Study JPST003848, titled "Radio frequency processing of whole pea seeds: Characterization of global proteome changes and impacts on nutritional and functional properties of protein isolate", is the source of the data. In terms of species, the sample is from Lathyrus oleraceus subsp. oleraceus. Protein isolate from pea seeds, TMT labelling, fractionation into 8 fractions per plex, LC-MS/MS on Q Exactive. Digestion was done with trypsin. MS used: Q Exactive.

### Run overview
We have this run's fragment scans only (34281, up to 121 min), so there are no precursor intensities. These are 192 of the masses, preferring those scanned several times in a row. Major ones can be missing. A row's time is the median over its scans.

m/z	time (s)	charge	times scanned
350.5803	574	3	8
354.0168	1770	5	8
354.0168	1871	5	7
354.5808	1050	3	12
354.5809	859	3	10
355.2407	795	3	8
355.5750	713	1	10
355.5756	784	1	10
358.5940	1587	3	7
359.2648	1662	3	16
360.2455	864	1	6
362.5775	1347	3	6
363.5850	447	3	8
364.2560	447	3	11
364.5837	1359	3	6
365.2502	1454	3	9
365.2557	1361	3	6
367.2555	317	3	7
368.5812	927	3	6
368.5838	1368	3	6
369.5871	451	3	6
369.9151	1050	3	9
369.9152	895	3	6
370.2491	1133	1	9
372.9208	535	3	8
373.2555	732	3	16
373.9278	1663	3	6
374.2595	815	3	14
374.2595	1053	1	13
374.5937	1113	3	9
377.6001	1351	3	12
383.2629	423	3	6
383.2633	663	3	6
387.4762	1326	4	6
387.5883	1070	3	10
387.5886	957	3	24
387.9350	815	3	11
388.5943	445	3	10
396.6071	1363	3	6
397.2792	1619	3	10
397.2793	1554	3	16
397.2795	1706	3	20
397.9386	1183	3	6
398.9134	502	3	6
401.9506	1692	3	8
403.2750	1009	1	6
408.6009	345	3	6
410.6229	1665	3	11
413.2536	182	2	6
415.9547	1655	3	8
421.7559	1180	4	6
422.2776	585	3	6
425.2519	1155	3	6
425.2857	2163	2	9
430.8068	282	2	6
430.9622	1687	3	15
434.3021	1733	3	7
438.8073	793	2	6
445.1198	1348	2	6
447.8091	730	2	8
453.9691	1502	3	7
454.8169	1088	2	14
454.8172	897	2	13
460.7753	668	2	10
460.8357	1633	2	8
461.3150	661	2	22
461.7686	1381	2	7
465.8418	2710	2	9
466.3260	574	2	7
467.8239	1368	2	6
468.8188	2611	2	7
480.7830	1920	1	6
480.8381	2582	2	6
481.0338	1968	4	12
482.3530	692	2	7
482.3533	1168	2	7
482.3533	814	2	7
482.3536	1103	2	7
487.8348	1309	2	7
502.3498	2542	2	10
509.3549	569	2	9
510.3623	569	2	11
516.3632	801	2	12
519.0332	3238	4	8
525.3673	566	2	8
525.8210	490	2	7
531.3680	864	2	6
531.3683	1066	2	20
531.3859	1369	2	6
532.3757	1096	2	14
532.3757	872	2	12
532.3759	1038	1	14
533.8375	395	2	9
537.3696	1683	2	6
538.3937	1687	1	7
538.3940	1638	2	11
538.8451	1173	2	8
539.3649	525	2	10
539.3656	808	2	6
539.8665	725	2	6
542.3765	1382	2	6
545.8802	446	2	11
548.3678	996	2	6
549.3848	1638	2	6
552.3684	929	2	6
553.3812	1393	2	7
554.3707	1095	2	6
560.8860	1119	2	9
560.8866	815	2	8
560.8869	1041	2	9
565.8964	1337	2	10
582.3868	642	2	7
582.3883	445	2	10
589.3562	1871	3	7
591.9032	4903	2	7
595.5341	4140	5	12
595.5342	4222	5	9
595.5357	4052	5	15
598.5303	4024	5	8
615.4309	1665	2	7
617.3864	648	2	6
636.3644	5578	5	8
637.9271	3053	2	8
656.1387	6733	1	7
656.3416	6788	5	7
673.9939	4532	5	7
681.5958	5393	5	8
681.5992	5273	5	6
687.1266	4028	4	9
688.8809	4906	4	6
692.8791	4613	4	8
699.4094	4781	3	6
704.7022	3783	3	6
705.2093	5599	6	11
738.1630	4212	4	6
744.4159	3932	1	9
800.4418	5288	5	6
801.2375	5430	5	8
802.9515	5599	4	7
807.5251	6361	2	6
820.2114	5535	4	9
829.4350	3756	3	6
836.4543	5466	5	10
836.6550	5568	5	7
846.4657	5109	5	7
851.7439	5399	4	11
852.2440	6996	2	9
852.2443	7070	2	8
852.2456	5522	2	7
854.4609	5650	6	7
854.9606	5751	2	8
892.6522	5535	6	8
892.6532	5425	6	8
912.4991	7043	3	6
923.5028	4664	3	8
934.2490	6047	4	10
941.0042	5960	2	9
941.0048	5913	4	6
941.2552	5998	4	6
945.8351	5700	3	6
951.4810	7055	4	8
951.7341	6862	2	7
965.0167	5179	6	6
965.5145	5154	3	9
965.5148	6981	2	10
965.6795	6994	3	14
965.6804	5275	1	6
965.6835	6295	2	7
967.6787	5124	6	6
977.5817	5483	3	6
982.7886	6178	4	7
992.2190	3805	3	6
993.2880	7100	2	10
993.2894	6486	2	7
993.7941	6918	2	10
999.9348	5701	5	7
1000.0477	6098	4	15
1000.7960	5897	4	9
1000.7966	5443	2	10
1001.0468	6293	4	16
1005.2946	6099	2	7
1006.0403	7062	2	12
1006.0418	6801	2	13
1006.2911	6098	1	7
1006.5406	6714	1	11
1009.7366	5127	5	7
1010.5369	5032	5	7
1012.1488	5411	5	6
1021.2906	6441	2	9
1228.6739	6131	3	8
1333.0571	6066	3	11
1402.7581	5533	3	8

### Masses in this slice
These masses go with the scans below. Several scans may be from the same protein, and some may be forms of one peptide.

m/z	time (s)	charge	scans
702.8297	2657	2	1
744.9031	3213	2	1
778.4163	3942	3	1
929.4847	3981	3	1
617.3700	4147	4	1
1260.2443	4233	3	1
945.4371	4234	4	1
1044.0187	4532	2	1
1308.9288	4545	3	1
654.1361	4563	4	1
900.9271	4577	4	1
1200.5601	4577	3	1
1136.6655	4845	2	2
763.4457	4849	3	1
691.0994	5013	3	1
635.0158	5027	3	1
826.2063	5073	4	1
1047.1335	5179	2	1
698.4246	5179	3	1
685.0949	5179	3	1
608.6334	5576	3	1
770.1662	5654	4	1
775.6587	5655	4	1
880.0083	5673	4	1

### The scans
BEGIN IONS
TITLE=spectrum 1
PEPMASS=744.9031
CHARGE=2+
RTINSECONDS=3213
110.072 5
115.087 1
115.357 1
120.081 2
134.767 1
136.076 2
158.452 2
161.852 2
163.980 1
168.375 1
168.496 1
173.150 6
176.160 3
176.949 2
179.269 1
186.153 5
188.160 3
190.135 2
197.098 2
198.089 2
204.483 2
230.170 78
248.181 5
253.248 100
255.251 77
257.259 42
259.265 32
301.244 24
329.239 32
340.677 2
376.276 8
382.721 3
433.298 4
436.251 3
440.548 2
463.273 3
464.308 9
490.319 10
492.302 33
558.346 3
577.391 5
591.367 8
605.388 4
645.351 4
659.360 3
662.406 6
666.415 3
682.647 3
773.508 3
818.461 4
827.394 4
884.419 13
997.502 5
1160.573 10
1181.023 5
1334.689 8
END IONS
Matched peaks: 376.276 y1+, 433.298 y2+, 490.319 y3+, 591.367 y4+, 827.394 y6+, 884.419 y7+, 997.502 y8+, 1160.573 y9+, 329.239 b1+, 492.302 b2+, 605.388 b3+, 662.406 b4+, 301.244 a1+, 464.308 a2+, 577.391 a3+, 136.076 imm. Y, 230.170 whole tag
Suggested sequence: [+229.1629]-VYIGSC[+45.9877]TGGK[+229.1629]
Estimated confidence: 90%
Other candidates: none
Source protein: 3-isopropylmalate dehydratase large subunit (KIW84_063459, A0A9D4W7R0)

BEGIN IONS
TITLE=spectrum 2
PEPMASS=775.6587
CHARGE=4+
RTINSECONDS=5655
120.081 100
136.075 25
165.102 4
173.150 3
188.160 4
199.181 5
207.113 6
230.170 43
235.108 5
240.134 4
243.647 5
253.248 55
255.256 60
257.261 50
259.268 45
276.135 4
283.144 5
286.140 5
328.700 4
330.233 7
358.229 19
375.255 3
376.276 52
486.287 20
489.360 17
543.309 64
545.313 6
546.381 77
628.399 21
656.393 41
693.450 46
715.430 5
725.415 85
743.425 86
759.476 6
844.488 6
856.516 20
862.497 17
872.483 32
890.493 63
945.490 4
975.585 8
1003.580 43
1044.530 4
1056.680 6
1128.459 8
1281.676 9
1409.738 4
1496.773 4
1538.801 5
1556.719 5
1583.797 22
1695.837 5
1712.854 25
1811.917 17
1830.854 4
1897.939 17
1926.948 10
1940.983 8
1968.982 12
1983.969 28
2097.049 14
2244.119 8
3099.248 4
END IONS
Matched peaks: nothing assigned
Suggested sequence: unassigned

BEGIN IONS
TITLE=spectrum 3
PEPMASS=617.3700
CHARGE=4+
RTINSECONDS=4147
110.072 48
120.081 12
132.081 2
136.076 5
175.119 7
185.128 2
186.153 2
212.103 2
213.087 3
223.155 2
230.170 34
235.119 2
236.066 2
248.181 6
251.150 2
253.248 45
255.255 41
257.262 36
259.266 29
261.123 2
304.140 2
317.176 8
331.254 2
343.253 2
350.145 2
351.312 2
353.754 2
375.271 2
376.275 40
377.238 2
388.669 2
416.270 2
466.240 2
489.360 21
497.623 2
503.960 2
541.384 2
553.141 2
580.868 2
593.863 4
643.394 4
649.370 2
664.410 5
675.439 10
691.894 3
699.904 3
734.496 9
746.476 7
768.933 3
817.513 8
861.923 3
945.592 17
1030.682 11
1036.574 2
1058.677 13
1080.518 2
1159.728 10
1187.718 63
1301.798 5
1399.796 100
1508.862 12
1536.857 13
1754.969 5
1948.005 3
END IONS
Matched peaks: 376.275 y1+, 489.360 y2+, 675.439 y3+, 746.476 y4+, 817.513 y5+, 377.238 b1+, 734.496 b2+, 945.592 b4+, 1058.677 b5+, 1187.718 b6+, 1399.796 b8+, 1536.857 b9+, 768.933 b9++, 691.894 b8-NH3++, 1030.682 a5+, 1159.728 a6+, 1508.862 a9+, 185.128 LA internal, 212.103 PN internal, 213.087 PD internal, 223.155 HL-CO internal, 251.150 HL internal, 350.145 PDH internal, 110.072 imm. H, 120.081 imm. F, 230.170 whole tag
Suggested sequence: (tmt)-FK(tmt)PNLEPDHLAAWLK(tmt)
Estimated confidence: 99%
Other candidates: none
Source protein: Protein disulfide-isomerase (KIW84_052612, A0A9D4WP68)

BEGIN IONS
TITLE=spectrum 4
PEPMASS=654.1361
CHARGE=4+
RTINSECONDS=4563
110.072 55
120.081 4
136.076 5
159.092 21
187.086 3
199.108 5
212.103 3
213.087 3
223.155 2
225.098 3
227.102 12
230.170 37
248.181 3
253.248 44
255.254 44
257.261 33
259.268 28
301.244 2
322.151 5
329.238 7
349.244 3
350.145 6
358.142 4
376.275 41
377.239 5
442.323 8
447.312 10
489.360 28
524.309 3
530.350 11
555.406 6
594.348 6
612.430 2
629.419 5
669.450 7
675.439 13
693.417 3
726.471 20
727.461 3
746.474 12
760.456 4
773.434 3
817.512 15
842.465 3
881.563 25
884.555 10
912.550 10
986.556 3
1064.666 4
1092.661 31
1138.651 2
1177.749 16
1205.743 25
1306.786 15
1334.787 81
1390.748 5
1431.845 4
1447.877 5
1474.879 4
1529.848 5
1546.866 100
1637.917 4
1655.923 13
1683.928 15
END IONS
Compared with scan 3, this peptide measures about 147.06 Da heavier. The peaks in common include scan 3's b1+, y1+, y2+, y3+, y4+ and y5+. Moved by the same mass: that scan's b2+ to 881.563 (b3+ here), b4+ to 1092.661 (b5+ here), b5+ to 1205.743 (b6+ here), b6+ to 1334.787 (b7+ here), b8+ to 1546.866 (b9+ here).
Matched peaks: 376.275 y1+, 489.360 y2+, 675.439 y3+, 746.474 y4+, 817.512 y5+, 377.239 b1+, 524.309 b2+, 881.563 b3+, 1092.661 b5+, 1205.743 b6+, 1334.787 b7+, 1431.845 b8+, 1546.866 b9+, 1683.928 b10+, 842.465 b10++, 1529.848 b9-NH3+, 349.244 a1+, 1064.666 a5+, 1177.749 a6+, 1306.786 a7+, 1655.923 a10+, 199.108 EP-CO internal, 212.103 PN internal, 213.087 PD internal, 227.102 EP internal, 350.145 PDH internal, 110.072 imm. H, 120.081 imm. F, 159.092 imm. W, 230.170 whole tag
Suggested sequence: (tmt)-FFK(tmt)PNLEPDHLAAWLK(tmt)
Estimated confidence: 99%
Other candidates: none
Source protein: Protein disulfide-isomerase (KIW84_052612, A0A9D4WP68)
Likely interfering peptide: (tmt)-VLLGGGWPEMVM(ox)AK(tmt)/3 at m/z 654.71, with 442.323 b2+, 447.312 y2+, 555.406 b3+, 594.348 y3+, 612.430 b4+, 669.450 b5+, 693.417 y4+, 726.471 b6+, 912.550 b7+, 1138.651 b9+

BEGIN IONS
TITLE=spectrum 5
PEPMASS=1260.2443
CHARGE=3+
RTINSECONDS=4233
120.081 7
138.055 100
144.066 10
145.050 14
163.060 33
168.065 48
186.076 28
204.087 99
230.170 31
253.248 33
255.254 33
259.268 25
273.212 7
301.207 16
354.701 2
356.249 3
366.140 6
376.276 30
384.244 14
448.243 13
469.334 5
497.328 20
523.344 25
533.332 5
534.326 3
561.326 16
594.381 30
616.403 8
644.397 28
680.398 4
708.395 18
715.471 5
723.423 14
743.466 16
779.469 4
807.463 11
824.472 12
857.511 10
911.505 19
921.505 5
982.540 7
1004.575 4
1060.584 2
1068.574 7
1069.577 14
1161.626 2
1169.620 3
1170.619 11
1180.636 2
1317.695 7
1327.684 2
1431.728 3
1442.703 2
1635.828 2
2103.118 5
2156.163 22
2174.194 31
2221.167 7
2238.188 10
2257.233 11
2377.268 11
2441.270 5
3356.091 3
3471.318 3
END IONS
Matched peaks: 376.276 y1+, 523.344 y2+, 594.381 y3+, 723.423 y4+, 824.472 y5+, 911.505 y6+, 982.540 y7+, 1069.577 y8+, 1170.619 y9+, 1317.695 y10+, 1431.728 y11+, 301.207 b1+, 448.243 b2+, 561.326 b3+, 708.395 b4+, 807.463 b5+, 921.505 b6+, 1068.574 b7+, 1169.620 b8+, 1327.684 b10+, 384.244 b2-CH4SO+, 497.328 b3-CH4SO+, 644.397 b4-CH4SO+, 743.466 b5-CH4SO+, 857.511 b6-CH4SO+, 1004.575 b7-CH4SO+, 273.212 a1+, 533.332 a3+, 680.398 a4+, 779.469 a5+, 138.055 HexNAc fragment, 144.066 HexNAc fragment, 168.065 HexNAc-2H2O, 186.076 HexNAc-H2O, 204.087 HexNAc, 366.140 HexHexNAc, 2238.188 Y0+, 2441.270 Y1+, 120.081 imm. F, 230.170 whole tag
Suggested sequence: (tmt)-AM(ox)LFVN(HexNAc2Hex7)FTSASTEAFK(tmt)
Estimated confidence: 90%
Other candidates: none
Source protein: Protein disulfide-isomerase (KIW84_052612, A0A9D4WP68)

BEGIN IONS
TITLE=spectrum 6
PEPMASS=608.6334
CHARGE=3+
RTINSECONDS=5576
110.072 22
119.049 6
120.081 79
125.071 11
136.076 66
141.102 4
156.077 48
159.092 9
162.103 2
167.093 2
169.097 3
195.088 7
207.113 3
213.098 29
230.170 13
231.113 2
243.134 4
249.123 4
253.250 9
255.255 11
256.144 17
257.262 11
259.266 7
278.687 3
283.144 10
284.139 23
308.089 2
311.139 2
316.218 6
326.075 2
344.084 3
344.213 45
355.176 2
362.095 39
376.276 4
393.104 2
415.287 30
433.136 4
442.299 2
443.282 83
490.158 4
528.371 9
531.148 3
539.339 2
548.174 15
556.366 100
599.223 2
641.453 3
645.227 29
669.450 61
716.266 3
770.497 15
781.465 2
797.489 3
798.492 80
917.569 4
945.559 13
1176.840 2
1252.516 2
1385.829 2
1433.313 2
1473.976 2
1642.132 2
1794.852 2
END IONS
Matched peaks: 156.077 y1+, 213.098 y2+, 362.095 y3+, 548.174 y4+, 645.227 y5+, 716.266 y6+, 344.213 b1+, 443.282 b2+, 556.366 b3+, 669.450 b4+, 798.492 b5+, 945.559 b6+, 195.088 y2-H2O+, 344.084 y3-H2O+, 539.339 b3-NH3+, 781.465 b5-NH3+, 316.218 a1+, 415.287 a2+, 528.371 a3+, 641.453 a4+, 770.497 a5+, 917.569 a6+, 141.102 AP-CO internal, 169.097 AP internal, 243.134 LE internal, 256.144 PW-CO internal, 283.144 FY-CO internal, 284.139 PW internal, 311.139 FY internal, 355.176 APW internal, 393.104 WC[+45.9877]G internal, 433.136 PWC[+45.9877] internal, 490.158 PWC[+45.9877]G internal, 110.072 imm. H, 120.081 imm. F, 136.076 imm. Y, 159.092 imm. W, 230.170 whole tag
Suggested sequence: [+229.1629]-NVLLEFYAPWC[+45.9877]GH
Estimated confidence: 90%
Other candidates: none
Source protein: Protein disulfide-isomerase (KIW84_052612, A0A9D4WP68)

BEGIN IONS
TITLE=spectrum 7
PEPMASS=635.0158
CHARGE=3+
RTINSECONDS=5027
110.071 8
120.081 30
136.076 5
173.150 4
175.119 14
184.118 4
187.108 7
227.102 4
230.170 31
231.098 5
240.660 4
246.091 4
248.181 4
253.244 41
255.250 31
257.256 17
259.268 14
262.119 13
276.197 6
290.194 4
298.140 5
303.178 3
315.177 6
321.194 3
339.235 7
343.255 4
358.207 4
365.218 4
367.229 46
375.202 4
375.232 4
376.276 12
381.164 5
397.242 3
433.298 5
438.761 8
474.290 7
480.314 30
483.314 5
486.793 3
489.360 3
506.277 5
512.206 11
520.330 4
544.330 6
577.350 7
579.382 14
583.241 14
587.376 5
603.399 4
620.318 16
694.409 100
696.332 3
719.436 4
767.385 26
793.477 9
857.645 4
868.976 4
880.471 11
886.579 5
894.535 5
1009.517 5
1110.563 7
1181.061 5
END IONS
Matched peaks: 175.119 y1+, 375.232 y3+, 506.277 y4+, 620.318 y5+, 767.385 y6+, 880.471 y7+, 1009.517 y8+, 1110.563 y9+, 367.229 b1+, 184.118 b1++, 480.314 b2+, 240.660 b2++, 579.382 b3+, 290.194 b3++, 694.409 b4+, 793.477 b5+, 397.242 b5++, 358.207 y3-NH3+, 438.761 b6-H2O++, 339.235 a1+, 231.098 TE internal, 246.091 NM internal, 262.119 FN internal, 375.202 IFN internal, 110.071 imm. H, 120.081 imm. F, 230.170 whole tag
Suggested sequence: (tmt)-HLVDVTEIFNMLSR
Estimated confidence: 99%
Other candidates: none
Source protein: Protein cornichon homolog 4-like (KIW84_042129, A0A9D4XDK4)

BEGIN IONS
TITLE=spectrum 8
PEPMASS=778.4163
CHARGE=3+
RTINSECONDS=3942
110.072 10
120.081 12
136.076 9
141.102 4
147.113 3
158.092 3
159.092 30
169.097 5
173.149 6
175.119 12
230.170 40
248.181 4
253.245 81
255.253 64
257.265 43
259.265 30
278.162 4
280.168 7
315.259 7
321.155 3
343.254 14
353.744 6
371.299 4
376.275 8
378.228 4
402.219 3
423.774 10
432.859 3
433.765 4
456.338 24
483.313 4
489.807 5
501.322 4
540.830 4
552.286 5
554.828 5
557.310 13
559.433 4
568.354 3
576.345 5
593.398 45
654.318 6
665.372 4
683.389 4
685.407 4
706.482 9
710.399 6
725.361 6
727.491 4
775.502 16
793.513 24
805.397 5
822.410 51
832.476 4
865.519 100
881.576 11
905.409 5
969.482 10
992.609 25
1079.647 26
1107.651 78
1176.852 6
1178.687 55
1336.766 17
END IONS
Matched peaks: 175.119 y1+, 654.318 y5+, 725.361 y6+, 822.410 y7+, 969.482 y8+, 865.519 b3+, 489.807 b4++, 1107.651 b5+, 1178.687 b6+, 158.092 y1-NH3+, 321.155 y2-NH3+, 805.397 y7-NH3+, 559.433 a1+, 1079.647 a5+, 120.081 imm. F, 136.076 imm. Y, 159.092 imm. W, 230.170 whole tag
Suggested sequence: (tmt)-K(tmt)YDLEAWFPASQTYR
Estimated confidence: 99%
Other candidates: none
Source protein: serine--tRNA ligase (KIW84_064047, A0A9D5AAJ3)

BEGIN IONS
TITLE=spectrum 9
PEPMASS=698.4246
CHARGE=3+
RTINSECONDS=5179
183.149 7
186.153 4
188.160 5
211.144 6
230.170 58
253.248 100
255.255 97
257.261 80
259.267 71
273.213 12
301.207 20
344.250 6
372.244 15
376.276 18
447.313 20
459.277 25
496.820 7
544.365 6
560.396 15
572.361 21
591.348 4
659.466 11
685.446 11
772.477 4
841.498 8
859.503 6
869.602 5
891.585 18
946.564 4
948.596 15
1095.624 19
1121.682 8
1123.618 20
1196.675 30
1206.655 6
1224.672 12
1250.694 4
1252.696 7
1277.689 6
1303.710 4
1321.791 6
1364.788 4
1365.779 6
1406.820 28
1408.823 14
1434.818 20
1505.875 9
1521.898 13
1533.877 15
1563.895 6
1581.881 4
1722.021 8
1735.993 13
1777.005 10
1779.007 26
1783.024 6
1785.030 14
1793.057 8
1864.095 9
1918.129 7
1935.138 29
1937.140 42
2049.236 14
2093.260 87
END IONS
Matched peaks: 376.276 y1+, 447.313 y2+, 560.396 y3+, 659.466 y4+, 869.602 y6+, 1121.682 y8+, 1321.791 y10+, 1408.823 y11+, 1521.898 y12+, 1722.021 y14+, 1793.057 y15+, 301.207 b1+, 372.244 b2+, 459.277 b3+, 572.361 b4+, 685.446 b5+, 772.477 b6+, 859.503 b7+, 1123.618 b9+, 1224.672 b10+, 1533.877 b13+, 841.498 b7-H2O+, 1206.655 b10-H2O+, 1303.710 b11-H2O+, 273.213 a1+, 344.250 a2+, 544.365 a4+, 1095.624 a9+, 1196.675 a10+, 1505.875 a13+, 2093.260 parent+, 230.170 whole tag
Suggested sequence: (tmt)-AASILSSLETPIVLAK(tmt) and a sodium ion in place of a proton (+21.982 Da), position not fixed by the fragments
Estimated confidence: 90%
Other candidates: none
Source protein: Protein disulfide-isomerase (KIW84_052612, A0A9D4WP68)

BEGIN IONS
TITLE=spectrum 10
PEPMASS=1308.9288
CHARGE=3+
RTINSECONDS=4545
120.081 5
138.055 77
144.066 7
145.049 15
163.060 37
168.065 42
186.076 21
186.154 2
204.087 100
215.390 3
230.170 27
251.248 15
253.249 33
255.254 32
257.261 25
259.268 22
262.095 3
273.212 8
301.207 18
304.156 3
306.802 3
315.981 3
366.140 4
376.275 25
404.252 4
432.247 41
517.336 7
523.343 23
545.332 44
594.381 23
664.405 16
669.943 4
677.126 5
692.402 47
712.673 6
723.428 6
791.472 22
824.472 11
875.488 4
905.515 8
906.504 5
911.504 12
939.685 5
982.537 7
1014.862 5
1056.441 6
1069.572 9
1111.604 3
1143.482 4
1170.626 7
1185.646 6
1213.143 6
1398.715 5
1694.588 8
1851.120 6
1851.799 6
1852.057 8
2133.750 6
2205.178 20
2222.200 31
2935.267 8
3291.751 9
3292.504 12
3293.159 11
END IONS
Matched peaks: 376.275 y1+, 523.343 y2+, 594.381 y3+, 723.428 y4+, 824.472 y5+, 911.504 y6+, 982.537 y7+, 1069.572 y8+, 1170.626 y9+, 301.207 b1+, 432.247 b2+, 545.332 b3+, 692.402 b4+, 791.472 b5+, 905.515 b6+, 1398.715 b11+, 273.212 a1+, 404.252 a2+, 517.336 a3+, 664.405 a4+, 138.055 HexNAc fragment, 144.066 HexNAc fragment, 168.065 HexNAc-2H2O, 186.076 HexNAc-H2O, 204.087 HexNAc, 366.140 HexHexNAc, 1111.604 Y0++, 1213.143 Y1++, 2222.200 Y0+, 120.081 imm. F, 230.170 whole tag
Suggested sequence: (tmt)-AMLFVN(HexNAc2Hex8)FTSASTEAFK(tmt)
Estimated confidence: 90%
Other candidates: none
Source protein: Protein disulfide-isomerase (KIW84_052612, A0A9D4WP68)

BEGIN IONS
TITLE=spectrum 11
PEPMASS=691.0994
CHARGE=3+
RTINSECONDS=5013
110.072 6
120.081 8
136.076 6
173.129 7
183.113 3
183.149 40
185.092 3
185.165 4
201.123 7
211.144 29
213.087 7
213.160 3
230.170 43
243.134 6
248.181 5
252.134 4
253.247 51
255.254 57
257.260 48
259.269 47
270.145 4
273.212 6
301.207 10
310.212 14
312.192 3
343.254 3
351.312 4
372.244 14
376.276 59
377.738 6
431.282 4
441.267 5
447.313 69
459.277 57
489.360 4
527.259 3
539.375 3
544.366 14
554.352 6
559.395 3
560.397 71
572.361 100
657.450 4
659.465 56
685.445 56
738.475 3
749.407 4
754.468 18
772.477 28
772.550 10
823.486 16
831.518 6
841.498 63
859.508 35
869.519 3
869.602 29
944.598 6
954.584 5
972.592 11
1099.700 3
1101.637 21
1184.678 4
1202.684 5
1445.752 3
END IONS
Against scan 9, this peptide measures about 21.98 Da lighter. The peaks in common include scan 9's b5+, b6+, b7+, y1+, y2+, y3+, y4+ and y6+. Moved by the same mass: scan 9's b9+ to 1101.637, b10+ to 1202.684, y8+ to 1099.700.
Matched peaks: 376.276 y1+, 447.313 y2+, 560.397 y3+, 659.465 y4+, 772.550 y5+, 869.602 y6+, 1099.700 y8+, 301.207 b1+, 372.244 b2+, 459.277 b3+, 572.361 b4+, 685.445 b5+, 772.477 b6+, 859.508 b7+, 972.592 b8+, 1101.637 b9+, 1202.684 b10+, 441.267 b3-H2O+, 554.352 b4-H2O+, 754.468 b6-H2O+, 841.498 b7-H2O+, 954.584 b8-H2O+, 1184.678 b10-H2O+, 273.212 a1+, 431.282 a3+, 544.366 a4+, 657.450 a5+, 831.518 a7+, 944.598 a8+, 173.129 SI-CO internal, 183.113 SI-H2O internal, 183.149 PI-CO internal, 185.165 IV-CO internal, 201.123 SI internal, 211.144 PI internal, 213.160 IV internal, 243.134 LE internal, 310.212 PIV internal, 312.192 TPI internal, 230.170 whole tag
Suggested sequence: (tmt)-AASILSSLETPIVLAK(tmt)
Estimated confidence: 99%
Other candidates: none
Source protein: Protein disulfide-isomerase (KIW84_052612, A0A9D4WP68)

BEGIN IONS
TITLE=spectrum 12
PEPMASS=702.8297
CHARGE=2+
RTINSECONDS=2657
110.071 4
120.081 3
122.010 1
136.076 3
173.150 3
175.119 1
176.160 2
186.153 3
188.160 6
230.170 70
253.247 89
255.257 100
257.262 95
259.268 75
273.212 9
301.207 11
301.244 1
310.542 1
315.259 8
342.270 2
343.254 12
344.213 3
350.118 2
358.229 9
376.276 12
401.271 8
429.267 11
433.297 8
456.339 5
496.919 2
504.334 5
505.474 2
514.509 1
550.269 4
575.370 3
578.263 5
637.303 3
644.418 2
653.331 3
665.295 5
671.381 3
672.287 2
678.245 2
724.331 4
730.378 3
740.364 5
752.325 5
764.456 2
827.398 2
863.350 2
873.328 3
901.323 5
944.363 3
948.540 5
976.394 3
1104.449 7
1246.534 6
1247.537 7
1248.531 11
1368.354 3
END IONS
Matched peaks: 376.276 y1+, 433.297 y2+, 504.334 y3+, 653.331 y4+, 740.364 y5+, 827.398 y6+, 976.394 y7+, 1104.449 y9+, 301.207 b1+, 358.229 b2+, 429.267 b3+, 578.263 b4+, 665.295 b5+, 752.325 b6+, 901.323 b7+, 273.212 a1+, 401.271 a3+, 550.269 a4+, 637.303 a5+, 724.331 a6+, 873.328 a7+, 230.170 whole tag
Suggested sequence: [+229.1629]-AGAC[+45.9877]SSC[+45.9877]AGK[+229.1629]
Estimated confidence: 40%
Other candidates: none

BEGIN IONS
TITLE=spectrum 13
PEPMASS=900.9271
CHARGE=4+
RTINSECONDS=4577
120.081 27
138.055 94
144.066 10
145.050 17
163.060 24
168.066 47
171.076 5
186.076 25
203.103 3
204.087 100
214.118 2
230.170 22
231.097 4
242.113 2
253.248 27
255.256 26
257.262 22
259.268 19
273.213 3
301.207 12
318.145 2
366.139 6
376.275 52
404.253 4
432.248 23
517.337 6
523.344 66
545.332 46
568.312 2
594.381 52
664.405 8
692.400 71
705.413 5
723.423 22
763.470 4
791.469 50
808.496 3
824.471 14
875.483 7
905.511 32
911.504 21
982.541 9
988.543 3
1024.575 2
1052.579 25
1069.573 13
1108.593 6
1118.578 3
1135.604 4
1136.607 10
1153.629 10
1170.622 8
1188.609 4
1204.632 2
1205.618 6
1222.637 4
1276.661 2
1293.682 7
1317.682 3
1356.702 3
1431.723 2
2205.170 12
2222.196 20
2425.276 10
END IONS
Matched peaks: 376.275 y1+, 523.344 y2+, 594.381 y3+, 723.423 y4+, 824.471 y5+, 911.504 y6+, 982.541 y7+, 1069.573 y8+, 1170.622 y9+, 1317.682 y10+, 1431.723 y11+, 301.207 b1+, 432.248 b2+, 545.332 b3+, 692.400 b4+, 791.469 b5+, 905.511 b6+, 1052.579 b7+, 1153.629 b8+, 705.413 y4-H2O+, 1136.607 b8-NH3+, 1293.682 b10-H2O+, 273.213 a1+, 404.253 a2+, 517.337 a3+, 664.405 a4+, 763.470 a5+, 138.055 HexNAc fragment, 144.066 HexNAc fragment, 168.066 HexNAc-2H2O, 186.076 HexNAc-H2O, 204.087 HexNAc, 366.139 HexHexNAc, 2222.196 Y0+, 2425.276 Y1+, 203.103 TE-CO internal, 214.118 VN internal, 231.097 TE internal, 120.081 imm. F, 230.170 whole tag
Suggested sequence: (tmt)-AMLFVN(HexNAc2Hex6)FTSASTEAFK(tmt)
Estimated confidence: 90%
Other candidates: none
Source protein: Protein disulfide-isomerase (KIW84_052612, A0A9D4WP68)

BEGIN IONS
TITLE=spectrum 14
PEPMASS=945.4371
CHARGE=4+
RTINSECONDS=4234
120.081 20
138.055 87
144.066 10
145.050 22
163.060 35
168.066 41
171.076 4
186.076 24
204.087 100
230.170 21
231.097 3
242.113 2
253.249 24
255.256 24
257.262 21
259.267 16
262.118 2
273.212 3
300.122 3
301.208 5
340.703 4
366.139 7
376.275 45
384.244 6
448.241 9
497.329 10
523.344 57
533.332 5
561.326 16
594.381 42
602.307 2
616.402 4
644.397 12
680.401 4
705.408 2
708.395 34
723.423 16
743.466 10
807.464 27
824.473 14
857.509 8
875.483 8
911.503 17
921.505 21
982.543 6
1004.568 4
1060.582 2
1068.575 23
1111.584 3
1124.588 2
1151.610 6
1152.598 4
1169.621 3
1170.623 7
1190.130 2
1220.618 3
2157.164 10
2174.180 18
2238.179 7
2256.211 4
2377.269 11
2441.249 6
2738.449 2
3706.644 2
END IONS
Matched peaks: 376.275 y1+, 523.344 y2+, 594.381 y3+, 723.423 y4+, 824.473 y5+, 911.503 y6+, 982.543 y7+, 1170.623 y9+, 301.208 b1+, 448.241 b2+, 561.326 b3+, 708.395 b4+, 807.464 b5+, 921.505 b6+, 1068.575 b7+, 1169.621 b8+, 705.408 y4-H2O+, 384.244 b2-CH4SO+, 497.329 b3-CH4SO+, 644.397 b4-CH4SO+, 743.466 b5-CH4SO+, 857.509 b6-CH4SO+, 1151.610 b8-H2O+, 1152.598 b8-NH3+, 273.212 a1+, 533.332 a3+, 680.401 a4+, 138.055 HexNAc fragment, 144.066 HexNAc fragment, 168.066 HexNAc-2H2O, 186.076 HexNAc-H2O, 204.087 HexNAc, 366.139 HexHexNAc, 2238.179 Y0+, 2441.249 Y1+, 231.097 TE internal, 262.118 NF internal, 120.081 imm. F, 230.170 whole tag
Suggested sequence: (tmt)-AM(ox)LFVN(HexNAc2Hex7)FTSASTEAFK(tmt)
Estimated confidence: 90%
Other candidates: none
Source protein: Protein disulfide-isomerase (KIW84_052612, A0A9D4WP68)

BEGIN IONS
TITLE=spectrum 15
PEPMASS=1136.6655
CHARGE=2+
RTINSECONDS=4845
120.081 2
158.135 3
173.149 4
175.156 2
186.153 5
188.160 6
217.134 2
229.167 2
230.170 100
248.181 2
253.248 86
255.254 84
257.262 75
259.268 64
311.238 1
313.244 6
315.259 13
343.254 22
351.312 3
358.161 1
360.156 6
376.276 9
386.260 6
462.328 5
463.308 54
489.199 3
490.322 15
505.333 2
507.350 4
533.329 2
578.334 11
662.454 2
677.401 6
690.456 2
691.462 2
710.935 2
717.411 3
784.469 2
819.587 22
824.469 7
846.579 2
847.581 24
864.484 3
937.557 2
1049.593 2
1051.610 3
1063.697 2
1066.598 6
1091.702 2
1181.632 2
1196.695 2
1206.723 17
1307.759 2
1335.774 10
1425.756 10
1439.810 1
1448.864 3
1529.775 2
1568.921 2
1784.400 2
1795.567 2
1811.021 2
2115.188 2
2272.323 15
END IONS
Matched peaks: 376.276 y1+, 463.308 y2+, 578.334 y3+, 677.401 y4+, 824.469 y5+, 937.557 y6+, 1066.598 y7+, 1181.632 y8+, 1425.756 y10+, 343.254 b1+, 490.322 b2+, 847.581 b3+, 1091.702 b5+, 1206.723 b6+, 1335.774 b7+, 1448.864 b8+, 315.259 a1+, 462.328 a2+, 819.587 a3+, 2272.323 parent+, 358.161 DEL internal, 360.156 PFD internal, 489.199 PFDE internal, 717.411 K(tmt)PFD internal, 120.081 imm. F, 230.170 whole tag
Suggested sequence: (tmt)-LFK(tmt)PFDELFVDSK(tmt)
Estimated confidence: 99%
Other candidates: none
Source protein: Protein disulfide-isomerase (KIW84_052612, A0A9D4WP68)

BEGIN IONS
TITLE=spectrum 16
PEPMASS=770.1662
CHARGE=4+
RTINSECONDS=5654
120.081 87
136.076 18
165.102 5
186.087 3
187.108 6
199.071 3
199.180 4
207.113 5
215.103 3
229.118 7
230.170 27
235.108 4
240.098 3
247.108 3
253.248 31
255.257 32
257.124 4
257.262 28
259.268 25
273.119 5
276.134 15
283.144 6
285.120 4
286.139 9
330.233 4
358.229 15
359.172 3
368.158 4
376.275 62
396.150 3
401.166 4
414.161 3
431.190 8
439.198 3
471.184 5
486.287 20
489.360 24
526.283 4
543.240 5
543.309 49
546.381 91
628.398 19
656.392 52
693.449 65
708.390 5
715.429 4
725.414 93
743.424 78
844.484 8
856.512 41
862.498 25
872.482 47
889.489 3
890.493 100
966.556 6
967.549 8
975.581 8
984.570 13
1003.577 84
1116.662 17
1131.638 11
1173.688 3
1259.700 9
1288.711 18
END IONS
Matched peaks: 376.275 y1+, 489.360 y2+, 546.381 y3+, 693.449 y4+, 856.512 y5+, 984.570 y6+, 1131.638 y7+, 1259.700 y9+, 358.229 b1+, 486.287 b2+, 543.309 b3+, 656.392 b4+, 743.424 b5+, 890.493 b6+, 1003.577 b7+, 1116.662 b8+, 1173.688 b9+, 1288.711 b10+, 967.549 y6-NH3+, 526.283 b3-NH3+, 725.414 b5-H2O+, 872.482 b6-H2O+, 330.233 a1+, 628.398 a4+, 715.429 a5+, 862.498 a6+, 975.581 a7+, 186.087 QG internal, 187.108 DV-CO internal, 207.113 SF-CO internal, 215.103 DV internal, 229.118 VE internal, 235.108 SF internal, 257.124 QGA internal, 273.119 SQG internal, 276.134 FQ internal, 286.139 IGD internal, 368.158 YFG internal, 401.166 GDVE internal, 439.198 FQY internal, 120.081 imm. F, 136.076 imm. Y, 230.170 whole tag
Suggested sequence: (tmt)-QQGISFLIGDVESSQGAFQYFGLK(tmt)
Estimated confidence: 99%
Other candidates: none
Source protein: Protein disulfide-isomerase (KIW84_052612, A0A9D4WP68)

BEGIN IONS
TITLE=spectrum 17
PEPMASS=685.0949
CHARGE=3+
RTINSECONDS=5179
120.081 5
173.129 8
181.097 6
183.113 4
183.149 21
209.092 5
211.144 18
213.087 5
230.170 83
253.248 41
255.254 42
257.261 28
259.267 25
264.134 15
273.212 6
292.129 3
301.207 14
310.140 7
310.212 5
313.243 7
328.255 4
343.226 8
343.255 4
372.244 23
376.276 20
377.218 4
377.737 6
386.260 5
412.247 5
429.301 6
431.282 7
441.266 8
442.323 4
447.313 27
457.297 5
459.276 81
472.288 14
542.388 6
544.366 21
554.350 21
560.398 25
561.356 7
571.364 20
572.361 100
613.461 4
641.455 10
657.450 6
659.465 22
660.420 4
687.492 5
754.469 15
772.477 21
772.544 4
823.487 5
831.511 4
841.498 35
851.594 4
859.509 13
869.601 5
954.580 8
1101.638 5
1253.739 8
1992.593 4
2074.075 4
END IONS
Matched peaks: nothing assigned
Suggested sequence: no peptide assigned

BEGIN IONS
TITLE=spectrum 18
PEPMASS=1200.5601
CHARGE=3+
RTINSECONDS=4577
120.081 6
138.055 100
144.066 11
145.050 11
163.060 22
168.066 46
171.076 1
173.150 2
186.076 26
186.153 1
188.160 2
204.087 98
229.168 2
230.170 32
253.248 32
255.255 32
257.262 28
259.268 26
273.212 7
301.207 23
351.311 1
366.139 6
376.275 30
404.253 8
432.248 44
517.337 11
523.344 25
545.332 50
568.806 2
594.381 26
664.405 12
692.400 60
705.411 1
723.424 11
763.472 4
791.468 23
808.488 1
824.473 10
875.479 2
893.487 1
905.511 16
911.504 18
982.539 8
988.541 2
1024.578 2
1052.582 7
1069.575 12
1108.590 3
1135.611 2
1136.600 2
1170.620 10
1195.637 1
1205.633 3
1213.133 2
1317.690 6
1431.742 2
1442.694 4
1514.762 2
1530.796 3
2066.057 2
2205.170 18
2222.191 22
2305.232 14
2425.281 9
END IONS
Matched peaks: nothing assigned
Suggested sequence: unknown

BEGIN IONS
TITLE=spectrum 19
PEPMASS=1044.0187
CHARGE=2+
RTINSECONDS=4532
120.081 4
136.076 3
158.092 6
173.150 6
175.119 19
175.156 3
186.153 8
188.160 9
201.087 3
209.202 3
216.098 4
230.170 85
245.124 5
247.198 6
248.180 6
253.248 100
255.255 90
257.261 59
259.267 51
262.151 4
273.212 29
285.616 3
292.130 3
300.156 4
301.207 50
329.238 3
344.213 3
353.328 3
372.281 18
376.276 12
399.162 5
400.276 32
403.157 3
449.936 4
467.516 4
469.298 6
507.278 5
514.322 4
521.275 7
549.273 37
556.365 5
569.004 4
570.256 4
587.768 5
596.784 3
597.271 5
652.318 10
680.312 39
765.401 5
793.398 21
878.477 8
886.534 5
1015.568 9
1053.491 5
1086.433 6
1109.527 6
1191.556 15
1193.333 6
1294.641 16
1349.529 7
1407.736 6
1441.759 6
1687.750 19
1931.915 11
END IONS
Matched peaks: 175.119 y1+, 262.151 y2+, 878.477 y8+, 1294.641 y12+, 1407.736 y13+, 1687.750 y15+, 301.207 b1+, 400.276 b2+, 549.273 b3+, 680.312 b4+, 793.398 b5+, 158.092 y1-NH3+, 245.124 y2-NH3+, 1191.556 b9-H2O+, 273.212 a1+, 372.281 a2+, 521.275 a3+, 652.318 a4+, 765.401 a5+, 300.156 VAE internal, 120.081 imm. F, 230.170 whole tag
Suggested sequence: [+229.1629]-AVC[+45.9877]MISNNTAVAEVFSR
Estimated confidence: 90%
Other candidates: none
Source protein: Tubulin alpha chain (KIW84_071837, A0A9D4VJQ6)

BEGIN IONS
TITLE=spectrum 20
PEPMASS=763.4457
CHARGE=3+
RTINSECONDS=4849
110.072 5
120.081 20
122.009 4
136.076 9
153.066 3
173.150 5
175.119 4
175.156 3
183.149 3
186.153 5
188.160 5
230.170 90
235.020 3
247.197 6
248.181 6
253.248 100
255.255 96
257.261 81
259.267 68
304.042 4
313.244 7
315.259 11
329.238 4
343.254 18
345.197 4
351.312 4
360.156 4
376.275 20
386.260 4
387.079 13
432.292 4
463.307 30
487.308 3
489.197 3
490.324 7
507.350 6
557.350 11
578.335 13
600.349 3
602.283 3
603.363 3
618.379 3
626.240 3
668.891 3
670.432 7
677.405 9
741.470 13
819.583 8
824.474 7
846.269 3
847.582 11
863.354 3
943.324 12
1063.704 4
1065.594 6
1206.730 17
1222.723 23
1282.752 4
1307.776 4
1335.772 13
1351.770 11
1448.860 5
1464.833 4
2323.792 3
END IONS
Against scan 15, this peptide measures about 16.00 Da heavier. Shared peaks include scan 15's b1+, b2+, b3+, y1+, y2+, y3+, y4+ and y5+. Moved by the same mass: that scan's b6+ to 1222.723, b7+ to 1351.770.
Matched peaks: 376.275 y1+, 463.307 y2+, 578.335 y3+, 677.405 y4+, 824.474 y5+, 343.254 b1+, 490.324 b2+, 847.582 b3+, 1222.723 b6+, 1351.770 b7+, 315.259 a1+, 819.583 a3+, 618.379 FK(tmt)P(ox) internal, 120.081 imm. F, 230.170 whole tag
Suggested sequence: (tmt)-LFK(tmt)P(ox)FDELFVDSK(tmt)
Estimated confidence: 65%
Other candidates: none
Source protein: Protein disulfide-isomerase (KIW84_052612, A0A9D4WP68), if the peptide is right

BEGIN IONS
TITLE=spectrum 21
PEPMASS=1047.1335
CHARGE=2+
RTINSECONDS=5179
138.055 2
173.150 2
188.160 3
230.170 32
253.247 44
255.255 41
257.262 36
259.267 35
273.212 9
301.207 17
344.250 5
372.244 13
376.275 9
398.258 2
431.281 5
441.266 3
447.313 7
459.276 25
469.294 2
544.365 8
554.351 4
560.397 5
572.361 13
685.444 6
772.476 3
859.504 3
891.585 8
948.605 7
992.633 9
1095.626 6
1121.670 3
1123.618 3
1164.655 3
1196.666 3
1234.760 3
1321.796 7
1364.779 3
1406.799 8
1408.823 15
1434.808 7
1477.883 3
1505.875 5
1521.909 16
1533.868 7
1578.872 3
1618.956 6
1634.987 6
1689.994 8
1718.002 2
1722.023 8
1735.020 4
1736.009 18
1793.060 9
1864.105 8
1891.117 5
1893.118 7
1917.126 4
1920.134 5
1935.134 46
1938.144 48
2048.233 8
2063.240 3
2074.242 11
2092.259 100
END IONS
The same neutral mass as scan 9, at another charge and at about the same time. Shared peaks include that scan's y2+, y3+, y8+, y10+, y11+, y12+, y14+ and y15+.
Matched peaks: 376.275 y1+, 447.313 y2+, 560.397 y3+, 1121.670 y8+, 1234.760 y9+, 1321.796 y10+, 1408.823 y11+, 1521.909 y12+, 1634.987 y13+, 1722.023 y14+, 1793.060 y15+, 301.207 b1+, 372.244 b2+, 459.276 b3+, 572.361 b4+, 685.444 b5+, 772.476 b6+, 859.504 b7+, 1123.618 b9+, 1434.808 b12+, 1533.868 b13+, 1718.002 b15+, 441.266 b3-H2O+, 554.351 b4-H2O+, 273.212 a1+, 344.250 a2+, 431.281 a3+, 544.365 a4+, 1095.626 a9+, 1406.799 a12+, 1505.875 a13+, 1689.994 a15+, 230.170 whole tag
Suggested sequence: (tmt)-AASILSSLETPIVLAK(tmt) plus a sodium ion in place of a proton (+21.982 Da), site not determined
Estimated confidence: 90%
Other candidates: none
Source protein: Protein disulfide-isomerase (KIW84_052612, A0A9D4WP68)

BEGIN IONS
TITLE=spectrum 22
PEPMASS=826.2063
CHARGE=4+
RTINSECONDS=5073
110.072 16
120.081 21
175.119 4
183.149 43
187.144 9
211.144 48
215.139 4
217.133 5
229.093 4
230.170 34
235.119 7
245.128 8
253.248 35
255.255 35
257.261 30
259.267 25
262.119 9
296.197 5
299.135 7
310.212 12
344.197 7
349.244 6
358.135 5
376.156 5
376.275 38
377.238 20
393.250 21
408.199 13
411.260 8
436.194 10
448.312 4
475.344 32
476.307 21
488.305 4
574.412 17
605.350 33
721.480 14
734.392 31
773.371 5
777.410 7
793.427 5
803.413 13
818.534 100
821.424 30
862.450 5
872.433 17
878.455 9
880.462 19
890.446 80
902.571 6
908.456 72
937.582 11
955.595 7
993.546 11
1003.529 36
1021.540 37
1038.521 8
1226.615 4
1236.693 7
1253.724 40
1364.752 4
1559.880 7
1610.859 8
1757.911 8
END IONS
Matched peaks: 376.275 y1+, 475.344 y2+, 574.412 y3+, 721.480 y4+, 818.534 y5+, 955.595 y6+, 1253.724 y9+, 1610.859 y12+, 1757.911 y13+, 377.238 b1+, 476.307 b2+, 605.350 b3+, 734.392 b4+, 821.424 b5+, 908.456 b6+, 1021.540 b7+, 1236.693 y9-NH3+, 1364.752 y10-H2O+, 803.413 b5-H2O+, 890.446 b6-H2O+, 1003.529 b7-H2O+, 349.244 a1+, 448.312 a2+, 793.427 a5+, 880.462 a6+, 993.546 a7+, 183.149 IP-CO internal, 187.144 TI-CO internal, 211.144 IP internal, 215.139 TI internal, 217.133 PF-CO internal, 229.093 NN internal, 235.119 HP internal, 245.128 PF internal, 262.119 FN internal, 299.135 PSN internal, 310.212 PLV internal, 344.197 PFV internal, 358.135 NNE internal, 411.260 SIPL internal, 436.194 PSNH internal, 110.072 imm. H, 120.081 imm. F, 230.170 whole tag
Suggested sequence: (tmt)-FVEESSIPLVTIFNNEPSNHPFVVK(tmt)
Estimated confidence: 99%
Other candidates: none
Source protein: Protein disulfide-isomerase (KIW84_052612, A0A9D4WP68)

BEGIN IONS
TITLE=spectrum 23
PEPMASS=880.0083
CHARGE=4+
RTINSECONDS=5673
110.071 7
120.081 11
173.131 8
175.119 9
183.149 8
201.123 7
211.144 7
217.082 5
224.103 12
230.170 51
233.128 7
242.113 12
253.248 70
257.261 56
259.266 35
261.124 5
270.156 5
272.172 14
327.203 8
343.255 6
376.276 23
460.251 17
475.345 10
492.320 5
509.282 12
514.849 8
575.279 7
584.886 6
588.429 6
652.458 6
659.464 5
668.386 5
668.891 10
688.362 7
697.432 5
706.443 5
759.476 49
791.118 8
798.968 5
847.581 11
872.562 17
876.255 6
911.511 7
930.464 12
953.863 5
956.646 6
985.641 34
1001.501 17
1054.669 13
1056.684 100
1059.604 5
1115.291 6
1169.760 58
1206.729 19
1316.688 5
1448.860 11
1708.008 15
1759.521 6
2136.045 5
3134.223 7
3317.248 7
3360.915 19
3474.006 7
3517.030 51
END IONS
Compared with scan 15, this peptide measures about 1244.69 Da heavier. The peaks in common include that scan's b1+, b3+, b6+, b8+ and y1+. Moved by the same mass: that scan's y2+ to 1708.008 (y11+ here).
Matched peaks: 376.276 y1+, 475.345 y2+, 588.429 y3+, 659.464 y4+, 1708.008 y11+, 343.255 b1+, 847.581 b3+, 1206.729 b6+, 668.386 b7++, 1448.860 b8+, 3517.030 parent+, 120.081 imm. F, 230.170 whole tag
Suggested sequence: (tmt)-LFK(tmt)PFDELFVDSK(tmt)DFNVEALVK(tmt)
Estimated confidence: 90%
Other candidates: none
Source protein: Protein disulfide-isomerase (KIW84_052612, A0A9D4WP68)

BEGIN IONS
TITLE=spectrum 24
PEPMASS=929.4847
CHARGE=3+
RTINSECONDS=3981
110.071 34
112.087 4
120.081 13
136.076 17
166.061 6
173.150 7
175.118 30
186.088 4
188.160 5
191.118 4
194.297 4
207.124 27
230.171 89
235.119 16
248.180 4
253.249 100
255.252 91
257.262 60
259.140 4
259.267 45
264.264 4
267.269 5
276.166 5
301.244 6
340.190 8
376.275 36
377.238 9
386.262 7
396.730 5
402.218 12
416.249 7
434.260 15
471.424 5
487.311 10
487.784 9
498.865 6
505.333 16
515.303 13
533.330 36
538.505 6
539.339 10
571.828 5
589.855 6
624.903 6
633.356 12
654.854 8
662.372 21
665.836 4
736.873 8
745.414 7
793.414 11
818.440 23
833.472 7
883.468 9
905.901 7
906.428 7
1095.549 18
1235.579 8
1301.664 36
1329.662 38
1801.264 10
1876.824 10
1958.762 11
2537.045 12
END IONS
Matched peaks: 376.275 y1+, 539.339 y2+, 883.468 y5+, 377.238 b1+, 434.260 b2+, 533.330 b3+, 818.440 b6+, 1095.549 b9+, 1329.662 b11+, 416.249 b2-H2O+, 505.333 a3+, 1301.664 a11+, 110.071 imm. H, 120.081 imm. F, 136.076 imm. Y, 230.171 whole tag
Suggested sequence: (tmt)-FGVPMGYGGPHAAFLATSQEYK(tmt)
Estimated confidence: 90%
Other candidates: none
Source protein: Glycine dehydrogenase (decarboxylating), mitochondrial (GDCSP, P26969)

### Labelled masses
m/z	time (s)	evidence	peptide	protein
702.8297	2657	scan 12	[+229.1629]-AGAC[+45.9877]SSC[+45.9877]AGK[+229.1629] (only a guess)	-
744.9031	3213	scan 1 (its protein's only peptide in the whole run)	[+229.1629]-VYIGSC[+45.9877]TGGK[+229.1629]	3-isopropylmalate dehydratase large subunit (A0A9D4W7R0) (rests on one peptide)
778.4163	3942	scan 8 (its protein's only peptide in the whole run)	(tmt)-K(tmt)YDLEAWFPASQTYR	serine--tRNA ligase (A0A9D5AAJ3) (rests on one peptide)
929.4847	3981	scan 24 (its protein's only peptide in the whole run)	(tmt)-FGVPMGYGGPHAAFLATSQEYK(tmt)	GDCSP (rests on one peptide)
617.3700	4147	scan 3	(tmt)-FK(tmt)PNLEPDHLAAWLK(tmt)	Protein disulfide-isomerase (A0A9D4WP68)
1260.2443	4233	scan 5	(tmt)-AM(ox)LFVN(HexNAc2Hex7)FTSASTEAFK(tmt)	Protein disulfide-isomerase (A0A9D4WP68)
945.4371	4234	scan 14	(tmt)-AM(ox)LFVN(HexNAc2Hex7)FTSASTEAFK(tmt)	Protein disulfide-isomerase (A0A9D4WP68)
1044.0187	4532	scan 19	[+229.1629]-AVC[+45.9877]MISNNTAVAEVFSR	Tubulin alpha chain (A0A9D4VJQ6)
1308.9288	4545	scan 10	(tmt)-AMLFVN(HexNAc2Hex8)FTSASTEAFK(tmt)	Protein disulfide-isomerase (A0A9D4WP68)
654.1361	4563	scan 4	(tmt)-FFK(tmt)PNLEPDHLAAWLK(tmt)	Protein disulfide-isomerase (A0A9D4WP68)
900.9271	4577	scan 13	(tmt)-AMLFVN(HexNAc2Hex6)FTSASTEAFK(tmt)	Protein disulfide-isomerase (A0A9D4WP68)
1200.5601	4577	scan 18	unknown	-
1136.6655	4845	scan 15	(tmt)-LFK(tmt)PFDELFVDSK(tmt)	Protein disulfide-isomerase (A0A9D4WP68)
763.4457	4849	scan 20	(tmt)-LFK(tmt)P(ox)FDELFVDSK(tmt) (uncertain)	Protein disulfide-isomerase (A0A9D4WP68), if the peptide is right
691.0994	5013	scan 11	(tmt)-AASILSSLETPIVLAK(tmt)	Protein disulfide-isomerase (A0A9D4WP68)
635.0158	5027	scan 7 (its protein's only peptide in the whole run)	(tmt)-HLVDVTEIFNMLSR	Protein cornichon homolog 4-like (A0A9D4XDK4) (rests on one peptide)
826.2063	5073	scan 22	(tmt)-FVEESSIPLVTIFNNEPSNHPFVVK(tmt)	Protein disulfide-isomerase (A0A9D4WP68)
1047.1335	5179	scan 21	(tmt)-AASILSSLETPIVLAK(tmt) with a sodium ion in place of a proton (+21.982 Da); the site is not settled	Protein disulfide-isomerase (A0A9D4WP68)
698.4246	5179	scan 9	(tmt)-AASILSSLETPIVLAK(tmt) + a sodium ion in place of a proton (+21.982 Da) (site open)	Protein disulfide-isomerase (A0A9D4WP68)
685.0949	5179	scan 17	unknown	-
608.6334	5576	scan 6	[+229.1629]-NVLLEFYAPWC[+45.9877]GH	Protein disulfide-isomerase (A0A9D4WP68)
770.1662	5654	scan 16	(tmt)-QQGISFLIGDVESSQGAFQYFGLK(tmt)	Protein disulfide-isomerase (A0A9D4WP68)
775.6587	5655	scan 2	unknown	-
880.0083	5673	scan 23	(tmt)-LFK(tmt)PFDELFVDSK(tmt)DFNVEALVK(tmt)	Protein disulfide-isomerase (A0A9D4WP68)

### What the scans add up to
- Scans 3, 4, 5, 6, 9, 10, 11, 13, 14, 15, 16, 21, 22 and 23: 9 peptides of Protein disulfide-isomerase (KIW84_052612, A0A9D4WP68). These scans cover residues 73-88, 216-262, 271-286, 298-321, 338-353 and 395-407 of its 510 residues. Scan 20 may belong here too.